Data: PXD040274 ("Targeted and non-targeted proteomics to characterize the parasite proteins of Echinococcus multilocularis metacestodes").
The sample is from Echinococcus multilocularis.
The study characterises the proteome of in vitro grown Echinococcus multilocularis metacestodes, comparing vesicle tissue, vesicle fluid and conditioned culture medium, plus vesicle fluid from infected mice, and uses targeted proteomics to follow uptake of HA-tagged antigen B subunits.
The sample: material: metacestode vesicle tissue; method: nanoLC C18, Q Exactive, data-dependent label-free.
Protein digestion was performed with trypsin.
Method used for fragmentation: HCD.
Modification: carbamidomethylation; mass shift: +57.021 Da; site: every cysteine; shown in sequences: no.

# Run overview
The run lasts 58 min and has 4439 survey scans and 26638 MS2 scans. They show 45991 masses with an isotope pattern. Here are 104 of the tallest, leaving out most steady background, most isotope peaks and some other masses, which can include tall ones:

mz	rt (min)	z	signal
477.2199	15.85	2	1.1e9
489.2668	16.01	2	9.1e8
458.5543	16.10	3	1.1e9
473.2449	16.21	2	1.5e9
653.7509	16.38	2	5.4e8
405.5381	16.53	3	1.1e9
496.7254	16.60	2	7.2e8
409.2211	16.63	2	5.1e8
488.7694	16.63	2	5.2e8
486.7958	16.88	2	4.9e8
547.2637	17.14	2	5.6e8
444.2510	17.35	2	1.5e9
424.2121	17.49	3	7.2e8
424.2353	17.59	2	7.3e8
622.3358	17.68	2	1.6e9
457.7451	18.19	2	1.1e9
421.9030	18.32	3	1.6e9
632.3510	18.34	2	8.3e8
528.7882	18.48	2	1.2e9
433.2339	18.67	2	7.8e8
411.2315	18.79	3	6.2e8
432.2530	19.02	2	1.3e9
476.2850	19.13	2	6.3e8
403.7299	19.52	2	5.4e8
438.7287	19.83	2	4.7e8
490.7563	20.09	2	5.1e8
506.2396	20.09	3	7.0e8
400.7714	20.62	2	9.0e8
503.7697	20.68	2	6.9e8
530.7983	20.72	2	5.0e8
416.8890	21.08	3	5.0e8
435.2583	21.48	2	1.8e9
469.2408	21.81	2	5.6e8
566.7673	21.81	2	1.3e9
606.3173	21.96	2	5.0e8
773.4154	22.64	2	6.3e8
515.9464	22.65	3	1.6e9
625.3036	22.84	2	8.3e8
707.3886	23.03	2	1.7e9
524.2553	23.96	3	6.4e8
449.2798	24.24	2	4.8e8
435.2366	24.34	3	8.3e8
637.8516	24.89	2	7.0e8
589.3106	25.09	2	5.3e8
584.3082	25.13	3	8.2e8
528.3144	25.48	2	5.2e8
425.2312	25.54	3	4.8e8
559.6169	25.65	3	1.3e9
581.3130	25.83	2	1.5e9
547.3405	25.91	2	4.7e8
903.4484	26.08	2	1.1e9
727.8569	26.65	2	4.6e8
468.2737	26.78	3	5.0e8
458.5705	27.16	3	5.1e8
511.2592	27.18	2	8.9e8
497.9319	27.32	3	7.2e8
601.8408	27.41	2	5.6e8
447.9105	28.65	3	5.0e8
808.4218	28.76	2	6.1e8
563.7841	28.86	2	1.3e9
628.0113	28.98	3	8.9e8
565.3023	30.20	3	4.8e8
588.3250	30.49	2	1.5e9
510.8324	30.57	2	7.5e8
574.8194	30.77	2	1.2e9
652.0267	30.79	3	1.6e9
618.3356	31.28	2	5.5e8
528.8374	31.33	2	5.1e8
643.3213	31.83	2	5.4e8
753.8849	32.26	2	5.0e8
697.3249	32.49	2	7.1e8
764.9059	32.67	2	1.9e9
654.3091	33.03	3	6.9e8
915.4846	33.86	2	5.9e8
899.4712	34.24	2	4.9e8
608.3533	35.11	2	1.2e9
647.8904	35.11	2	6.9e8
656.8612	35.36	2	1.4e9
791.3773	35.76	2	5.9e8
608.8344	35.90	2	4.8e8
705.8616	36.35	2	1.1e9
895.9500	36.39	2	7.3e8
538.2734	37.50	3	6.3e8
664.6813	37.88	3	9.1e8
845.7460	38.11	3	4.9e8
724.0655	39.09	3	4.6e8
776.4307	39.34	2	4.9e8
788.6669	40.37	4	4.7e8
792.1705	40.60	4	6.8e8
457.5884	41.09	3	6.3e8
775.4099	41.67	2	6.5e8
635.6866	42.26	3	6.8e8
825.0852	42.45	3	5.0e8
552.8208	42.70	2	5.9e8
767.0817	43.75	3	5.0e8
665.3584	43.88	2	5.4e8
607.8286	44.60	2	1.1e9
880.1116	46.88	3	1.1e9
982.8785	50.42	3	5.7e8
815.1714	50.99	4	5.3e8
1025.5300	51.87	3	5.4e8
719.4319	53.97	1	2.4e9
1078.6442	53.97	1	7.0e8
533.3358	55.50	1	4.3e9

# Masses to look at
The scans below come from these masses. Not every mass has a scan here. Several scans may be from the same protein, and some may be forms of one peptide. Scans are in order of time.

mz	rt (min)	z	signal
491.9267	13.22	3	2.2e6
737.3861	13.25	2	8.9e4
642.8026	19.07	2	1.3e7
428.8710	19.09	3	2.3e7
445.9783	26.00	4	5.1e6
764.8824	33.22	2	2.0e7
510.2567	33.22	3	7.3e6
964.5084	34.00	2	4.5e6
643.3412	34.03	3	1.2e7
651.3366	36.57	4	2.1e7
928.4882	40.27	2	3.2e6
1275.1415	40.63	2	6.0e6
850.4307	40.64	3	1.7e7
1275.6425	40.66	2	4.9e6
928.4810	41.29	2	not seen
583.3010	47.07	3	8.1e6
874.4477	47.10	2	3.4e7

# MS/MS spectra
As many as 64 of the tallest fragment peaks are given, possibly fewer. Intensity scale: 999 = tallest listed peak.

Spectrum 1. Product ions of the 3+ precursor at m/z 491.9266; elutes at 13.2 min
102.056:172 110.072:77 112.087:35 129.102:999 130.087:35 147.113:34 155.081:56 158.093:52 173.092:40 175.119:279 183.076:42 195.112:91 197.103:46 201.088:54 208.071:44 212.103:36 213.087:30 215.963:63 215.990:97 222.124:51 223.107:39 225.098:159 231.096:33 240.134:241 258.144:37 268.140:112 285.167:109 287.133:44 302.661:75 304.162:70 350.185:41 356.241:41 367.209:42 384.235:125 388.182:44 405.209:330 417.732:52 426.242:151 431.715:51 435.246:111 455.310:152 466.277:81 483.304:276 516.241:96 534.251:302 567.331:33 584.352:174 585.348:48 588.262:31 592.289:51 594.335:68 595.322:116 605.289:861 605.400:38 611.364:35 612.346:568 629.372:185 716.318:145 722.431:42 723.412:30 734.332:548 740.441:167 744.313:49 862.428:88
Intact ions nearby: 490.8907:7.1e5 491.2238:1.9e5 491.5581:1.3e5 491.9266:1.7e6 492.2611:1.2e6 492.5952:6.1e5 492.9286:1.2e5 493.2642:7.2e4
Match: QRVVEKEAETER
Confidence: 0.99
Source protein: Erlin 1 (EmuJ_000930000, A0A068Y9Z1)
Explained peaks: 102.056: imm E, 112.087: imm R-NH3, 158.093: y_1-NH3, 173.092: int EA-CO, 175.119: y_1, 183.076: int EA-H2O, 201.088: int EA, 213.087: int ET-H2O, 231.096: int ET, 240.134: int EK-H2O, 258.144: int EK, 268.140: b_2-NH3, 285.167: b_2, 287.133: y_2-NH3, 304.162: y_2, 356.241: a_3, 367.209: b_3-NH3, 384.235: b_3, 388.182: y_3-NH3, 405.209: y_3, 426.242: b_7-H2O(2+), 431.715: y_7(2+), 435.246: b_7(2+), 455.310: a_4, 466.277: b_4-NH3, 483.304: b_4, 516.241: y_4-H2O, 534.251: y_4, 584.352: a_5, 588.262: y_5-NH3, 594.335: b_5-H2O, 595.322: b_5-NH3, 605.289: y_5, 612.346: b_5, 716.318: y_6-H2O, 722.431: b_6-H2O, 723.412: b_6-NH3, 734.332: y_6, 740.441: b_6, 862.428: y_7

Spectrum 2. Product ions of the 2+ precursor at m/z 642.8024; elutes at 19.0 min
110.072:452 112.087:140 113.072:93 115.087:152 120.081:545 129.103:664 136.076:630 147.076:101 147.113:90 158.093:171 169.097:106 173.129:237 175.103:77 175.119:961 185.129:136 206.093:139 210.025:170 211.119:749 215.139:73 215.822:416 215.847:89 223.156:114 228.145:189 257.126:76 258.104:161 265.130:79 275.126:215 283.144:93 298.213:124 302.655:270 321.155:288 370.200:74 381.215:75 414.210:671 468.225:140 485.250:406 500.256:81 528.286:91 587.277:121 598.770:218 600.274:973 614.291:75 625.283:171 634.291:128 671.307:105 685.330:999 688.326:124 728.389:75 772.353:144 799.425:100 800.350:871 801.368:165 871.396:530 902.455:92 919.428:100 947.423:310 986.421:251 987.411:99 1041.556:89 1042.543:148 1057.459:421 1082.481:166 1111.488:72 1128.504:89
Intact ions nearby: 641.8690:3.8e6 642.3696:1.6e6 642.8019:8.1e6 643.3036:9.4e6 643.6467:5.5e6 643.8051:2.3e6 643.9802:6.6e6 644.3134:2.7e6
Match: ARADADAEFYR
Confidence: 0.99
Source protein: Erlin 1 (EmuJ_000930000, A0A068Y9Z1)
Explained peaks: 112.087: imm R-NH3, 120.081: imm F, 136.076: imm Y, 158.093: y_1-NH3, 175.119: y_1, 211.119: b_2-NH3, 228.145: b_2, 321.155: y_2-NH3, 414.210: b_4, 468.225: b_5-NH3, 485.250: b_5, 598.770: y_10-NH3(2+), 600.274: b_6, 614.291: y_4, 634.291: p-NH3(2+), 671.307: b_7, 685.330: y_5, 772.353: a_8, 800.350: b_8, 871.396: y_7, 919.428: a_9, 947.423: b_9, 986.421: y_8, 1057.459: y_9

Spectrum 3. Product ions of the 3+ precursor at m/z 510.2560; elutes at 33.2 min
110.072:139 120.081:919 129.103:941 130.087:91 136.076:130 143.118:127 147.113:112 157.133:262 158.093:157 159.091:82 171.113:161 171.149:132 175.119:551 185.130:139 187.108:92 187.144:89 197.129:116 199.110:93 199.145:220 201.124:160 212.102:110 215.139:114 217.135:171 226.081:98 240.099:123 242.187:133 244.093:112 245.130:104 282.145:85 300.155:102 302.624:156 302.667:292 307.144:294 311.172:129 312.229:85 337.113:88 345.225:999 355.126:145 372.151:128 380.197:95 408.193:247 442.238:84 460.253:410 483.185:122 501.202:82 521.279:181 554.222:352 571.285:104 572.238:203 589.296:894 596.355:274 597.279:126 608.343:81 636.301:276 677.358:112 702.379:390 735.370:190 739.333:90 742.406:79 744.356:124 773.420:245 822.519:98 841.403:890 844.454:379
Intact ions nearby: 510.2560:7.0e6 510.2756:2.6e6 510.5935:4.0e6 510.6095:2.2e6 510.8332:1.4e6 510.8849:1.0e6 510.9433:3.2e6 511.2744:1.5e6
Match: ENEQAIAAIEDGIR
Confidence: 0.90
Source protein: Erlin 1 (EmuJ_000930000, A0A068Y9Z1)
Explained peaks: 158.093: y_1-NH3, 175.119: y_1, 226.081: b_2-H2O, 244.093: b_2, 345.225: y_3, 355.126: b_3-H2O, 372.151: int NEQ, 442.238: y_4-H2O, 460.253: y_4, 483.185: b_4-H2O, 554.222: b_5-H2O, 571.285: y_5-H2O, 572.238: b_5, 589.296: y_5, 702.379: y_6, 739.333: b_7-NH3, 773.420: y_7, 844.454: y_8
Apparently also in the isolation window: VPTPNVSVVDLTCK, 3+, precursor 510.27. Ions: 147.113: y_1, 197.129: b_2, 307.144: y_2, 408.193: y_3, 521.279: y_4, 608.343: b_6, 636.301: y_5, 735.370: y_6

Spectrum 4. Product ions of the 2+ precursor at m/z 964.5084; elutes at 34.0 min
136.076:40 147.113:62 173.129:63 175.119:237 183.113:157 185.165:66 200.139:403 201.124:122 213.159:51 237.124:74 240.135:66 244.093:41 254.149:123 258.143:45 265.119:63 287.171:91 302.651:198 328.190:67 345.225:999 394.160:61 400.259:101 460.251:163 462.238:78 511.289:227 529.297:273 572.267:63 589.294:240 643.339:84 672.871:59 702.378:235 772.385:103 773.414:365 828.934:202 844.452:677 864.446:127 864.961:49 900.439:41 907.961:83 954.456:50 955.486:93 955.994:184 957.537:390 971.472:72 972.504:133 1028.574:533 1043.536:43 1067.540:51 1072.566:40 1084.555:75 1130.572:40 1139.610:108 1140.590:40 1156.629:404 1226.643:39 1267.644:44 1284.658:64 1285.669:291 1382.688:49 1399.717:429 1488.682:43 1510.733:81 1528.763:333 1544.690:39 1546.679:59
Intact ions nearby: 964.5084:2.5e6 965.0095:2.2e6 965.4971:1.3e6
Against scan 3, the neutral mass is about 399.26 Da heavier. The peaks in common include scan 3's y_1, y_3, y_4, y_5, y_6, y_7 and y_8. Shifted by that mass: that scan's b_2 to 643.339 (b_6 here), b_5 to 971.472 (b_9 here).
Match: LSAKENEQAIAAIEDGIR
Confidence: 0.99
Source protein: Erlin 1 (EmuJ_000930000, A0A068Y9Z1)
Explained peaks: 173.129: a_2, 175.119: y_1, 183.113: b_2-H2O, 200.139: int AK, 201.124: b_2, 240.135: int KE-H2O, 244.093: int EN, 254.149: b_3-H2O, 258.143: int KE, 287.171: int SAK, 345.225: y_3, 400.259: b_4, 460.251: y_4, 511.289: b_5-H2O, 529.297: b_5, 572.267: y_5-NH3, 589.294: y_5, 643.339: b_6, 702.378: y_6, 772.385: b_7, 773.414: y_7, 828.934: y_15(2+), 844.452: y_8, 864.446: y_16(2+), 900.439: b_8, 907.961: y_17(2+), 954.456: b_9-NH3, 955.994: p-NH3(2+), 957.537: y_9, 971.472: b_9, 1028.574: y_10, 1067.540: b_10-NH3, 1084.555: b_10, 1139.610: y_11-NH3, 1156.629: y_11, 1226.643: b_12, 1285.669: y_12, 1382.688: y_13-NH3, 1399.717: y_13, 1510.733: y_14-H2O, 1528.763: y_14

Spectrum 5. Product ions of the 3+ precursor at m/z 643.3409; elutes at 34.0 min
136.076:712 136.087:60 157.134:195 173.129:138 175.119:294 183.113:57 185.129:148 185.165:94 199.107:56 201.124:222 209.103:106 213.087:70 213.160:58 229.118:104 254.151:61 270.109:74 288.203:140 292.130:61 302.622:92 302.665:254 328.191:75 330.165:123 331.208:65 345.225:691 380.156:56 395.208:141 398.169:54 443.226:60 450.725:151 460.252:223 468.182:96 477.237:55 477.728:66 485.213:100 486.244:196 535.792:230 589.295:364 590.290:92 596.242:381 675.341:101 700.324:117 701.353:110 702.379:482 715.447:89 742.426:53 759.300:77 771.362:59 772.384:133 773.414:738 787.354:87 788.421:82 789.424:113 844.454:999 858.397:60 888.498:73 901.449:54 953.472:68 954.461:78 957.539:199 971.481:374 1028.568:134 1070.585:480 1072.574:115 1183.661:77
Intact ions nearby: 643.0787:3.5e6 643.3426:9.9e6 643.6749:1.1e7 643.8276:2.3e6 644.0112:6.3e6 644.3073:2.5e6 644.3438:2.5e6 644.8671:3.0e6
Same neutral mass as scan 4, at another charge and at about the same time. Shared peaks include that scan's y_3, y_4, y_5, y_6, y_7, y_8, y_9 and y_10.
Match: LSAKENEQAIAAIEDGIR
Confidence: 0.99
Source protein: Erlin 1 (EmuJ_000930000, A0A068Y9Z1)
Explained peaks: 157.134: int AI-CO, 173.129: a_2, 175.119: y_1, 183.113: b_2-H2O, 185.129: int AI, 201.124: b_2, 254.151: b_3-H2O, 288.203: y_2, 345.225: y_3, 443.226: y_4-NH3, 450.725: b_8(2+), 460.252: y_4, 477.237: b_9-H2O(2+), 477.728: b_9-NH3(2+), 486.244: b_9(2+), 589.295: y_5, 702.379: y_6, 772.384: b_7, 773.414: y_7, 844.454: y_8, 953.472: b_9-H2O, 954.461: b_9-NH3, 957.539: y_9, 971.481: b_9, 1028.568: y_10
Apparently also in the isolation window: HASGDQYQATDLVIPEEGKLELR, 4+, precursor 643.08. Ions: 209.103: b_2, 468.182: b_5, 596.242: b_6, 715.447: y_6, 1070.585: y_9

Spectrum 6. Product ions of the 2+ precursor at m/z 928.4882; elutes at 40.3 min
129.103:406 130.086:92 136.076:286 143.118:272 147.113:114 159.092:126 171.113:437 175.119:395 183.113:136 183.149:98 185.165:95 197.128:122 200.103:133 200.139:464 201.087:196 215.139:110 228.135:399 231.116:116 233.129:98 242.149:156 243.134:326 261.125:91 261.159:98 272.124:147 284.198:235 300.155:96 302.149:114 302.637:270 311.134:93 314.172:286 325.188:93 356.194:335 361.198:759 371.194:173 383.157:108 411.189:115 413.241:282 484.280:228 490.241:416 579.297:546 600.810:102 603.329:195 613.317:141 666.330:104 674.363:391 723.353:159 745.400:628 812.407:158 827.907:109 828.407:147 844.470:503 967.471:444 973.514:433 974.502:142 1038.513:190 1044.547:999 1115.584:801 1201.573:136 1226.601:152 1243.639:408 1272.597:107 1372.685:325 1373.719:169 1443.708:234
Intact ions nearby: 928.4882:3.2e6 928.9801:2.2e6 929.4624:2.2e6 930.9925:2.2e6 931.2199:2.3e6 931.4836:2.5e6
Match: AVIEAEQAAEVAAIEWR
Confidence: 0.90
Source protein: Erlin 1 (EmuJ_000930000, A0A068Y9Z1)
Explained peaks: 143.118: a_2, 159.092: imm W, 171.113: b_2, 175.119: y_1, 200.103: int QA, 201.087: int EA, 215.139: int IE-CO, 242.149: int VAA, 243.134: int IE, 272.124: int AAE, 284.198: b_3, 300.155: int AEV, 314.172: int IEA, 361.198: y_2, 371.194: int AAEV, 413.241: b_4, 484.280: b_5, 490.241: y_3, 603.329: y_4, 613.317: b_6, 674.363: y_5, 745.400: y_6, 812.407: b_8, 844.470: y_7, 973.514: y_8, 1044.547: y_9, 1115.584: y_10, 1243.639: y_11, 1372.685: y_12, 1443.708: y_13

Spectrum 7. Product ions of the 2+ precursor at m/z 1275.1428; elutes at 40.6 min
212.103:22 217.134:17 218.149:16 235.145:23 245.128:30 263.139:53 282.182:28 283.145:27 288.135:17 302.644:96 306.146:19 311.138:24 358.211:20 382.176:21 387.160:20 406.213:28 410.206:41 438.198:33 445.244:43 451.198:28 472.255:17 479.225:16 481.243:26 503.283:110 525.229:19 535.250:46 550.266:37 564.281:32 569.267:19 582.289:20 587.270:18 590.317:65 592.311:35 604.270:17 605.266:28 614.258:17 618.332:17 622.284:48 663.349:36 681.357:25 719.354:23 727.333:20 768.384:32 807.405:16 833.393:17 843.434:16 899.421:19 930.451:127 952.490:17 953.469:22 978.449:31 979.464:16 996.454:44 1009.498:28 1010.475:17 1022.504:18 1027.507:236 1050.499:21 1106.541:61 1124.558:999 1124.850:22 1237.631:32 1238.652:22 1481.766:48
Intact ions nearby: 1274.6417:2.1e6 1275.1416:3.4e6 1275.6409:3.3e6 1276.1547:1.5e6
Match: VYFASLSGQNPFLPPPNESPSTAK at M+1
Confidence: 0.99
Source protein: Erlin 1 (EmuJ_000930000, A0A068Y9Z1)
Explained peaks: 212.103: int NP, 218.149: y_2, 235.145: a_2, 245.128: b_2-H2O, 263.139: b_2, 283.145: int YF-CO, 288.135: int FAS-H2O, 306.146: int FAS, 311.138: int YF, 358.211: int PFL, 382.176: int YFA, 387.160: int SGQN, 410.206: b_3, 438.198: int PPNE, 472.255: int NPFL, 481.243: b_4, 503.283: y_5, 525.229: int PPNES, 535.250: int PPPNE, 550.266: b_5-H2O, 590.317: y_6, 622.284: int PPPNES, 663.349: b_6-H2O, 681.357: b_6, 719.354: y_7, 768.384: b_7, 807.405: b_8-H2O, 833.393: y_8, 930.451: y_9, 953.469: b_9, 1009.498: y_10-H2O, 1010.475: y_10-NH3, 1027.507: y_10, 1050.499: b_10-NH3, 1106.541: y_11-H2O, 1124.558: y_11, 1237.631: y_12, 1481.766: y_14

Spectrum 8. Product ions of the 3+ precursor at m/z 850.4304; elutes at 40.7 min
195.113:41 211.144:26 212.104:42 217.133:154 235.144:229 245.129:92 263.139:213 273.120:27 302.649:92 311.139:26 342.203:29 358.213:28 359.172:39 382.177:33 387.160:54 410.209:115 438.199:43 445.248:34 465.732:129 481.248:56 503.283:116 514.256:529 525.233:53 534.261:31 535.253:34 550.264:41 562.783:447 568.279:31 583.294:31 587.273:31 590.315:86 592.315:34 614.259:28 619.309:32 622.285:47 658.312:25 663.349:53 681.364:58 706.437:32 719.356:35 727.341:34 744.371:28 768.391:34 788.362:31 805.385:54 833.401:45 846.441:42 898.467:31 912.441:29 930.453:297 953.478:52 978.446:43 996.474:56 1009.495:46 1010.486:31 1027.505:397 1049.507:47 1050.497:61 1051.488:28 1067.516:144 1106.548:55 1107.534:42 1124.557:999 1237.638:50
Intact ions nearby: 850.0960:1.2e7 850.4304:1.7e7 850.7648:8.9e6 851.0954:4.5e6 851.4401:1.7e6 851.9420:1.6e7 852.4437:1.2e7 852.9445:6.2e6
Match: VYFASLSGQNPFLPPPNESPSTAK at M+1
Confidence: 0.99
Source protein: Erlin 1 (EmuJ_000930000, A0A068Y9Z1)
Explained peaks: 195.113: int PP, 211.144: int LP, 212.104: int NP, 235.144: a_2, 245.129: b_2-H2O, 263.139: b_2, 273.120: int SGQ, 311.139: int YF, 358.213: int PFL, 359.172: int NPF, 382.177: int YFA, 387.160: int SGQN, 410.209: b_3, 438.199: int PPNE, 465.732: y_9(2+), 481.248: b_4, 503.283: y_5, 514.256: y_10(2+), 525.233: int PPNES, 535.253: int PPPNE, 550.264: b_5-H2O, 562.783: y_11(2+), 568.279: b_5, 590.315: y_6, 622.285: int PPPNES, 663.349: b_6-H2O, 681.364: b_6, 719.356: y_7, 768.391: b_7, 833.401: y_8, 912.441: y_9-H2O, 930.453: y_9, 953.478: b_9, 1009.495: y_10-H2O, 1010.486: y_10-NH3, 1027.505: y_10, 1049.507: b_10-H2O, 1050.497: b_10-NH3, 1067.516: b_10, 1106.548: y_11-H2O, 1107.534: y_11-NH3, 1124.557: y_11, 1237.638: y_12

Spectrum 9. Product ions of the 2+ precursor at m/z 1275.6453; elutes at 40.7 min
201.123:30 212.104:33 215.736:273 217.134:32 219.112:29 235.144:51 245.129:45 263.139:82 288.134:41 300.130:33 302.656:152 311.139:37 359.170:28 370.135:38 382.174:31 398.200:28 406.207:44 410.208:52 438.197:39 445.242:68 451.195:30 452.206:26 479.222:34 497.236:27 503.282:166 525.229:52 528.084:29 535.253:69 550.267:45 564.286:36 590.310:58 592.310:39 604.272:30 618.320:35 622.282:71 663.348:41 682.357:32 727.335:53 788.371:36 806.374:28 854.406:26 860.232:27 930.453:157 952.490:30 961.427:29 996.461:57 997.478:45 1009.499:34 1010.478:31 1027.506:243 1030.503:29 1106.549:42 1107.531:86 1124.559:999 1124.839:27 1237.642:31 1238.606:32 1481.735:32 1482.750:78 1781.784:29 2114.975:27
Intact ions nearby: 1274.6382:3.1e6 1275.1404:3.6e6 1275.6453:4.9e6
Match: VYFASLSGQNPFLPPPNESPSTAK at M+2
Confidence: 0.90
Source protein: Erlin 1 (EmuJ_000930000, A0A068Y9Z1)
Explained peaks: 201.123: y_2-NH3, 212.104: int NP, 219.112: int FA, 235.144: a_2, 245.129: b_2-H2O, 263.139: b_2, 300.130: int GQN, 311.139: int YF, 359.170: int NPF, 382.174: int YFA, 406.207: int PPPN, 410.208: b_3, 438.197: int PPNE, 503.282: y_5, 525.229: int PPNES, 535.253: int PPPNE, 550.267: b_5-H2O, 590.310: y_6, 622.282: int PPPNES, 663.348: b_6-H2O, 930.453: y_9, 1009.499: y_10-H2O, 1010.478: y_10-NH3, 1027.506: y_10, 1106.549: y_11-H2O, 1107.531: y_11-NH3, 1124.559: y_11, 1237.642: y_12

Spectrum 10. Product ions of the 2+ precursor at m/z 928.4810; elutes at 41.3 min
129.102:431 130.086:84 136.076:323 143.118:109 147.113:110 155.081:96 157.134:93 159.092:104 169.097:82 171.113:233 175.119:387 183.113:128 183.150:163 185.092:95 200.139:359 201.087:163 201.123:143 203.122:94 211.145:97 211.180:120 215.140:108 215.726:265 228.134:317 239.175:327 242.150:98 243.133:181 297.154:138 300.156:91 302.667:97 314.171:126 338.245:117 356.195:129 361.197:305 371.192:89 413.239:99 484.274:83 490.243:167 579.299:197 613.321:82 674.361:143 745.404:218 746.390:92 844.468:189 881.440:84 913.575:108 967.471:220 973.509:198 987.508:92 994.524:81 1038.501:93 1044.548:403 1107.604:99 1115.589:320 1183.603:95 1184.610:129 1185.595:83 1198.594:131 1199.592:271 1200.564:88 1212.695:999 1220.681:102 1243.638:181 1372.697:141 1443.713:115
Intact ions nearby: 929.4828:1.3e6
Same precursor as scan 6. Recurring here: that scan's y_6, y_7, y_8, y_9, y_10, y_11, y_12 and y_13.
Match: AVIEAEQAAEVAAIEWR
Confidence: 0.99
Source protein: Erlin 1 (EmuJ_000930000, A0A068Y9Z1)
Explained peaks: 143.118: a_2, 159.092: imm W, 171.113: b_2, 175.119: y_1, 242.150: int VAA, 300.156: int AEV, 314.171: int IEA, 361.197: y_2, 371.192: int AAEV, 413.239: b_4, 484.274: b_5, 490.243: y_3, 613.321: b_6, 674.361: y_5, 745.404: y_6, 844.468: y_7, 973.509: y_8, 1044.548: y_9, 1115.589: y_10, 1243.638: y_11, 1372.697: y_12, 1443.713: y_13

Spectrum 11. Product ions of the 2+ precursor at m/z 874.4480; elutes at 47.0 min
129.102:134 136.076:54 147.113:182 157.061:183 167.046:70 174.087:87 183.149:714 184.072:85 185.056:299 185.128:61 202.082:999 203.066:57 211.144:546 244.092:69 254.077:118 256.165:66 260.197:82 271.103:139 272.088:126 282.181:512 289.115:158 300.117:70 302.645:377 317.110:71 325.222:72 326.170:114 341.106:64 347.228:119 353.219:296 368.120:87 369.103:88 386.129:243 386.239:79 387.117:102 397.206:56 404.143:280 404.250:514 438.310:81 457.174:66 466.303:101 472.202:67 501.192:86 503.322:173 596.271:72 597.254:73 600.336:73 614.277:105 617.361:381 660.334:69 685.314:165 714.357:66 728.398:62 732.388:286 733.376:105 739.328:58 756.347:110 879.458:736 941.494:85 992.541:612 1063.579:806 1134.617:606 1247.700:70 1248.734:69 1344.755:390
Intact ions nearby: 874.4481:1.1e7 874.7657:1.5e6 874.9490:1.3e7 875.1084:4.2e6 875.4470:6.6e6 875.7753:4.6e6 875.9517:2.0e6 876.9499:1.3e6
Match: SNSDPLAALFDNVGSLK
Confidence: 0.99
Source protein: Erlin 1 (EmuJ_000930000, A0A068Y9Z1)
Explained peaks: 129.102: y_1-H2O, 147.113: y_1, 174.087: a_2, 183.149: int PL-CO, 184.072: b_2-H2O, 185.056: b_2-NH3, 185.128: int LA, 202.082: b_2, 203.066: int SD, 211.144: int PL, 256.165: int LAA, 260.197: y_2, 271.103: b_3-H2O, 272.088: b_3-NH3, 282.181: int PLA, 289.115: b_3, 300.117: int SDP, 317.110: int NSD, 326.170: int DPL, 347.228: y_3, 353.219: int PLAA, 386.129: b_4-H2O, 386.239: y_4-H2O, 387.117: b_4-NH3, 397.206: int DPLA, 404.143: b_4, 404.250: y_4, 466.303: int PLAAL, 501.192: b_5, 503.322: y_5, 596.271: b_6-H2O, 597.254: b_6-NH3, 600.336: y_6-NH3, 614.277: b_6, 617.361: y_6, 685.314: b_7, 732.388: y_7, 739.328: b_8-NH3, 756.347: b_8, 879.458: y_8, 992.541: y_9, 1063.579: y_10, 1134.617: y_11, 1247.700: y_12, 1344.755: y_13

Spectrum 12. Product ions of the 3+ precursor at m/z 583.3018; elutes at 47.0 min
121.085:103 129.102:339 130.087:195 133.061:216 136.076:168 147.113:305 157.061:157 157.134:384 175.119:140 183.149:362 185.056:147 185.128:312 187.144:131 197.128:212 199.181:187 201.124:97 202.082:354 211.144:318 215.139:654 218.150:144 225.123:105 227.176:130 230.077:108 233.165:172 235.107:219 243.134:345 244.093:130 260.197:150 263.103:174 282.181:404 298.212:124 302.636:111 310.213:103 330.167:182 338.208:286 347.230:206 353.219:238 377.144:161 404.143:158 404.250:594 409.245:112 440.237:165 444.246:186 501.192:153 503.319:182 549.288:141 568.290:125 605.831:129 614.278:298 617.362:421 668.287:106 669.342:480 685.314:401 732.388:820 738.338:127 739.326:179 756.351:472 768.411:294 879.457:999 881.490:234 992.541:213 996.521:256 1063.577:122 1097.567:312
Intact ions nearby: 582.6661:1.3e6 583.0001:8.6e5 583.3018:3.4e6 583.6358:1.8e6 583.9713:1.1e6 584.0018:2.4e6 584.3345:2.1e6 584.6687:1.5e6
Same neutral mass as scan 11, at another charge and at about the same time. The peaks in common include scan 11's y_3, y_4, y_5, y_6, y_7, y_8, y_9 and y_10.
Match: SNSDPLAALFDNVGSLK
Confidence: 0.99
Source protein: Erlin 1 (EmuJ_000930000, A0A068Y9Z1)
Explained peaks: 129.102: y_1-H2O, 130.087: y_1-NH3, 147.113: y_1, 157.134: int LA-CO, 183.149: int PL-CO, 185.056: b_2-NH3, 185.128: int LA, 201.124: int SL, 202.082: b_2, 211.144: int PL, 230.077: int DN, 235.107: int FD-CO, 260.197: y_2, 263.103: int FD, 282.181: int PLA, 347.230: y_3, 353.219: int PLAA, 377.144: int FDN, 404.143: b_4, 404.250: y_4, 501.192: b_5, 503.319: y_5, 614.278: b_6, 617.362: y_6, 668.287: b_7-NH3, 685.314: b_7, 732.388: y_7, 738.338: b_8-H2O, 739.326: b_8-NH3, 756.351: b_8, 879.457: y_8, 992.541: y_9, 1063.577: y_10
Apparently also in the isolation window: ELIAILTDLVTQHQR, 3+, precursor 584.00. Ions: 175.119: y_1, 243.134: b_2, 440.237: y_3, 669.342: y_5, 768.411: y_6, 881.490: y_7, 996.521: y_8, 1097.567: y_9

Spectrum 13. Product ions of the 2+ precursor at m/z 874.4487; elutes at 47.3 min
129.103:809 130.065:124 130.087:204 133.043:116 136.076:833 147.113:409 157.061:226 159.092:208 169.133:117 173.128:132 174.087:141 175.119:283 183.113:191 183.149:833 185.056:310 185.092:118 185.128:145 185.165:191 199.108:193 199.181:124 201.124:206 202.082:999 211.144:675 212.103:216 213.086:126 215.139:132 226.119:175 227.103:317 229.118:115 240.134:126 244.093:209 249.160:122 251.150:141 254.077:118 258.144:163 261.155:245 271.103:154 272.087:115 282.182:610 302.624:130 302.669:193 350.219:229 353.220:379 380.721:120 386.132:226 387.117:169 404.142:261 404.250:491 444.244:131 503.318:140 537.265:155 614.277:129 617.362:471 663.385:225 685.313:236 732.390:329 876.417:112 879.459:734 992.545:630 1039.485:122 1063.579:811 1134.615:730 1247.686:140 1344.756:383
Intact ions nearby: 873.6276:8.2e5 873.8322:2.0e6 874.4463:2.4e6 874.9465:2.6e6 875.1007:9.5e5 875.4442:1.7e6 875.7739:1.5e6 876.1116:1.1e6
Same neutral mass as scan 12, at another charge and at about the same time. Shared peaks include that scan's y_1, y_4, y_5, y_6, y_7, y_8, y_9 and y_10.
Match: SNSDPLAALFDNVGSLK
Confidence: 0.99
Source protein: Erlin 1 (EmuJ_000930000, A0A068Y9Z1)
Explained peaks: 129.103: y_1-H2O, 130.087: y_1-NH3, 147.113: y_1, 173.128: int SL-CO, 174.087: a_2, 183.113: int SL-H2O, 183.149: int PL-CO, 185.056: b_2-NH3, 185.092: int DP-CO, 185.128: int LA, 201.124: int SL, 202.082: b_2, 211.144: int PL, 213.086: int DP, 240.134: int GSL-H2O, 258.144: int GSL, 271.103: b_3-H2O, 272.087: b_3-NH3, 282.182: int PLA, 353.220: int PLAA, 386.132: b_4-H2O, 387.117: b_4-NH3, 404.142: b_4, 404.250: y_4, 503.318: y_5, 614.277: b_6, 617.362: y_6, 685.313: b_7, 732.390: y_7, 879.459: y_8, 992.545: y_9, 1063.579: y_10, 1134.615: y_11, 1247.686: y_12, 1344.756: y_13

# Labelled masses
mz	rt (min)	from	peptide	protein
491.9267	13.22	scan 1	QRVVEKEAETER	Erlin 1 (A0A068Y9Z1)
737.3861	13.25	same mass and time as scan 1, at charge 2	QRVVEKEAETER	Erlin 1 (A0A068Y9Z1)
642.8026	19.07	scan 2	ARADADAEFYR	Erlin 1 (A0A068Y9Z1)
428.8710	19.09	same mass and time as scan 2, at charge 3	ARADADAEFYR	Erlin 1 (A0A068Y9Z1)
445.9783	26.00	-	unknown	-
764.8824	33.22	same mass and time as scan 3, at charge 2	ENEQAIAAIEDGIR	Erlin 1 (A0A068Y9Z1)
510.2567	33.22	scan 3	ENEQAIAAIEDGIR	Erlin 1 (A0A068Y9Z1)
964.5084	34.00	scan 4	LSAKENEQAIAAIEDGIR	Erlin 1 (A0A068Y9Z1)
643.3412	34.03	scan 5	LSAKENEQAIAAIEDGIR	Erlin 1 (A0A068Y9Z1)
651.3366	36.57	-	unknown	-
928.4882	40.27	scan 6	AVIEAEQAAEVAAIEWR	Erlin 1 (A0A068Y9Z1)
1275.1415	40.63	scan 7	VYFASLSGQNPFLPPPNESPSTAK at M+1	Erlin 1 (A0A068Y9Z1)
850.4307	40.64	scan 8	VYFASLSGQNPFLPPPNESPSTAK at M+1	Erlin 1 (A0A068Y9Z1)
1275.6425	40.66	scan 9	VYFASLSGQNPFLPPPNESPSTAK at M+2	Erlin 1 (A0A068Y9Z1)
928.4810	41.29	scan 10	AVIEAEQAAEVAAIEWR	Erlin 1 (A0A068Y9Z1)
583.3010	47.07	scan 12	SNSDPLAALFDNVGSLK	Erlin 1 (A0A068Y9Z1)
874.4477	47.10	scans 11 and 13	SNSDPLAALFDNVGSLK	Erlin 1 (A0A068Y9Z1)

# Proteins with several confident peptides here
- Scans 1, 2, 3, 4, 5, 6, 7, 8, 9, 10, 11, 12 and 13: 7 peptides of Erlin 1 (EmuJ_000930000, A0A068Y9Z1). These scans cover residues 203-214, 217-233, 236-253, 257-267 and 298-338 of its 379 residues.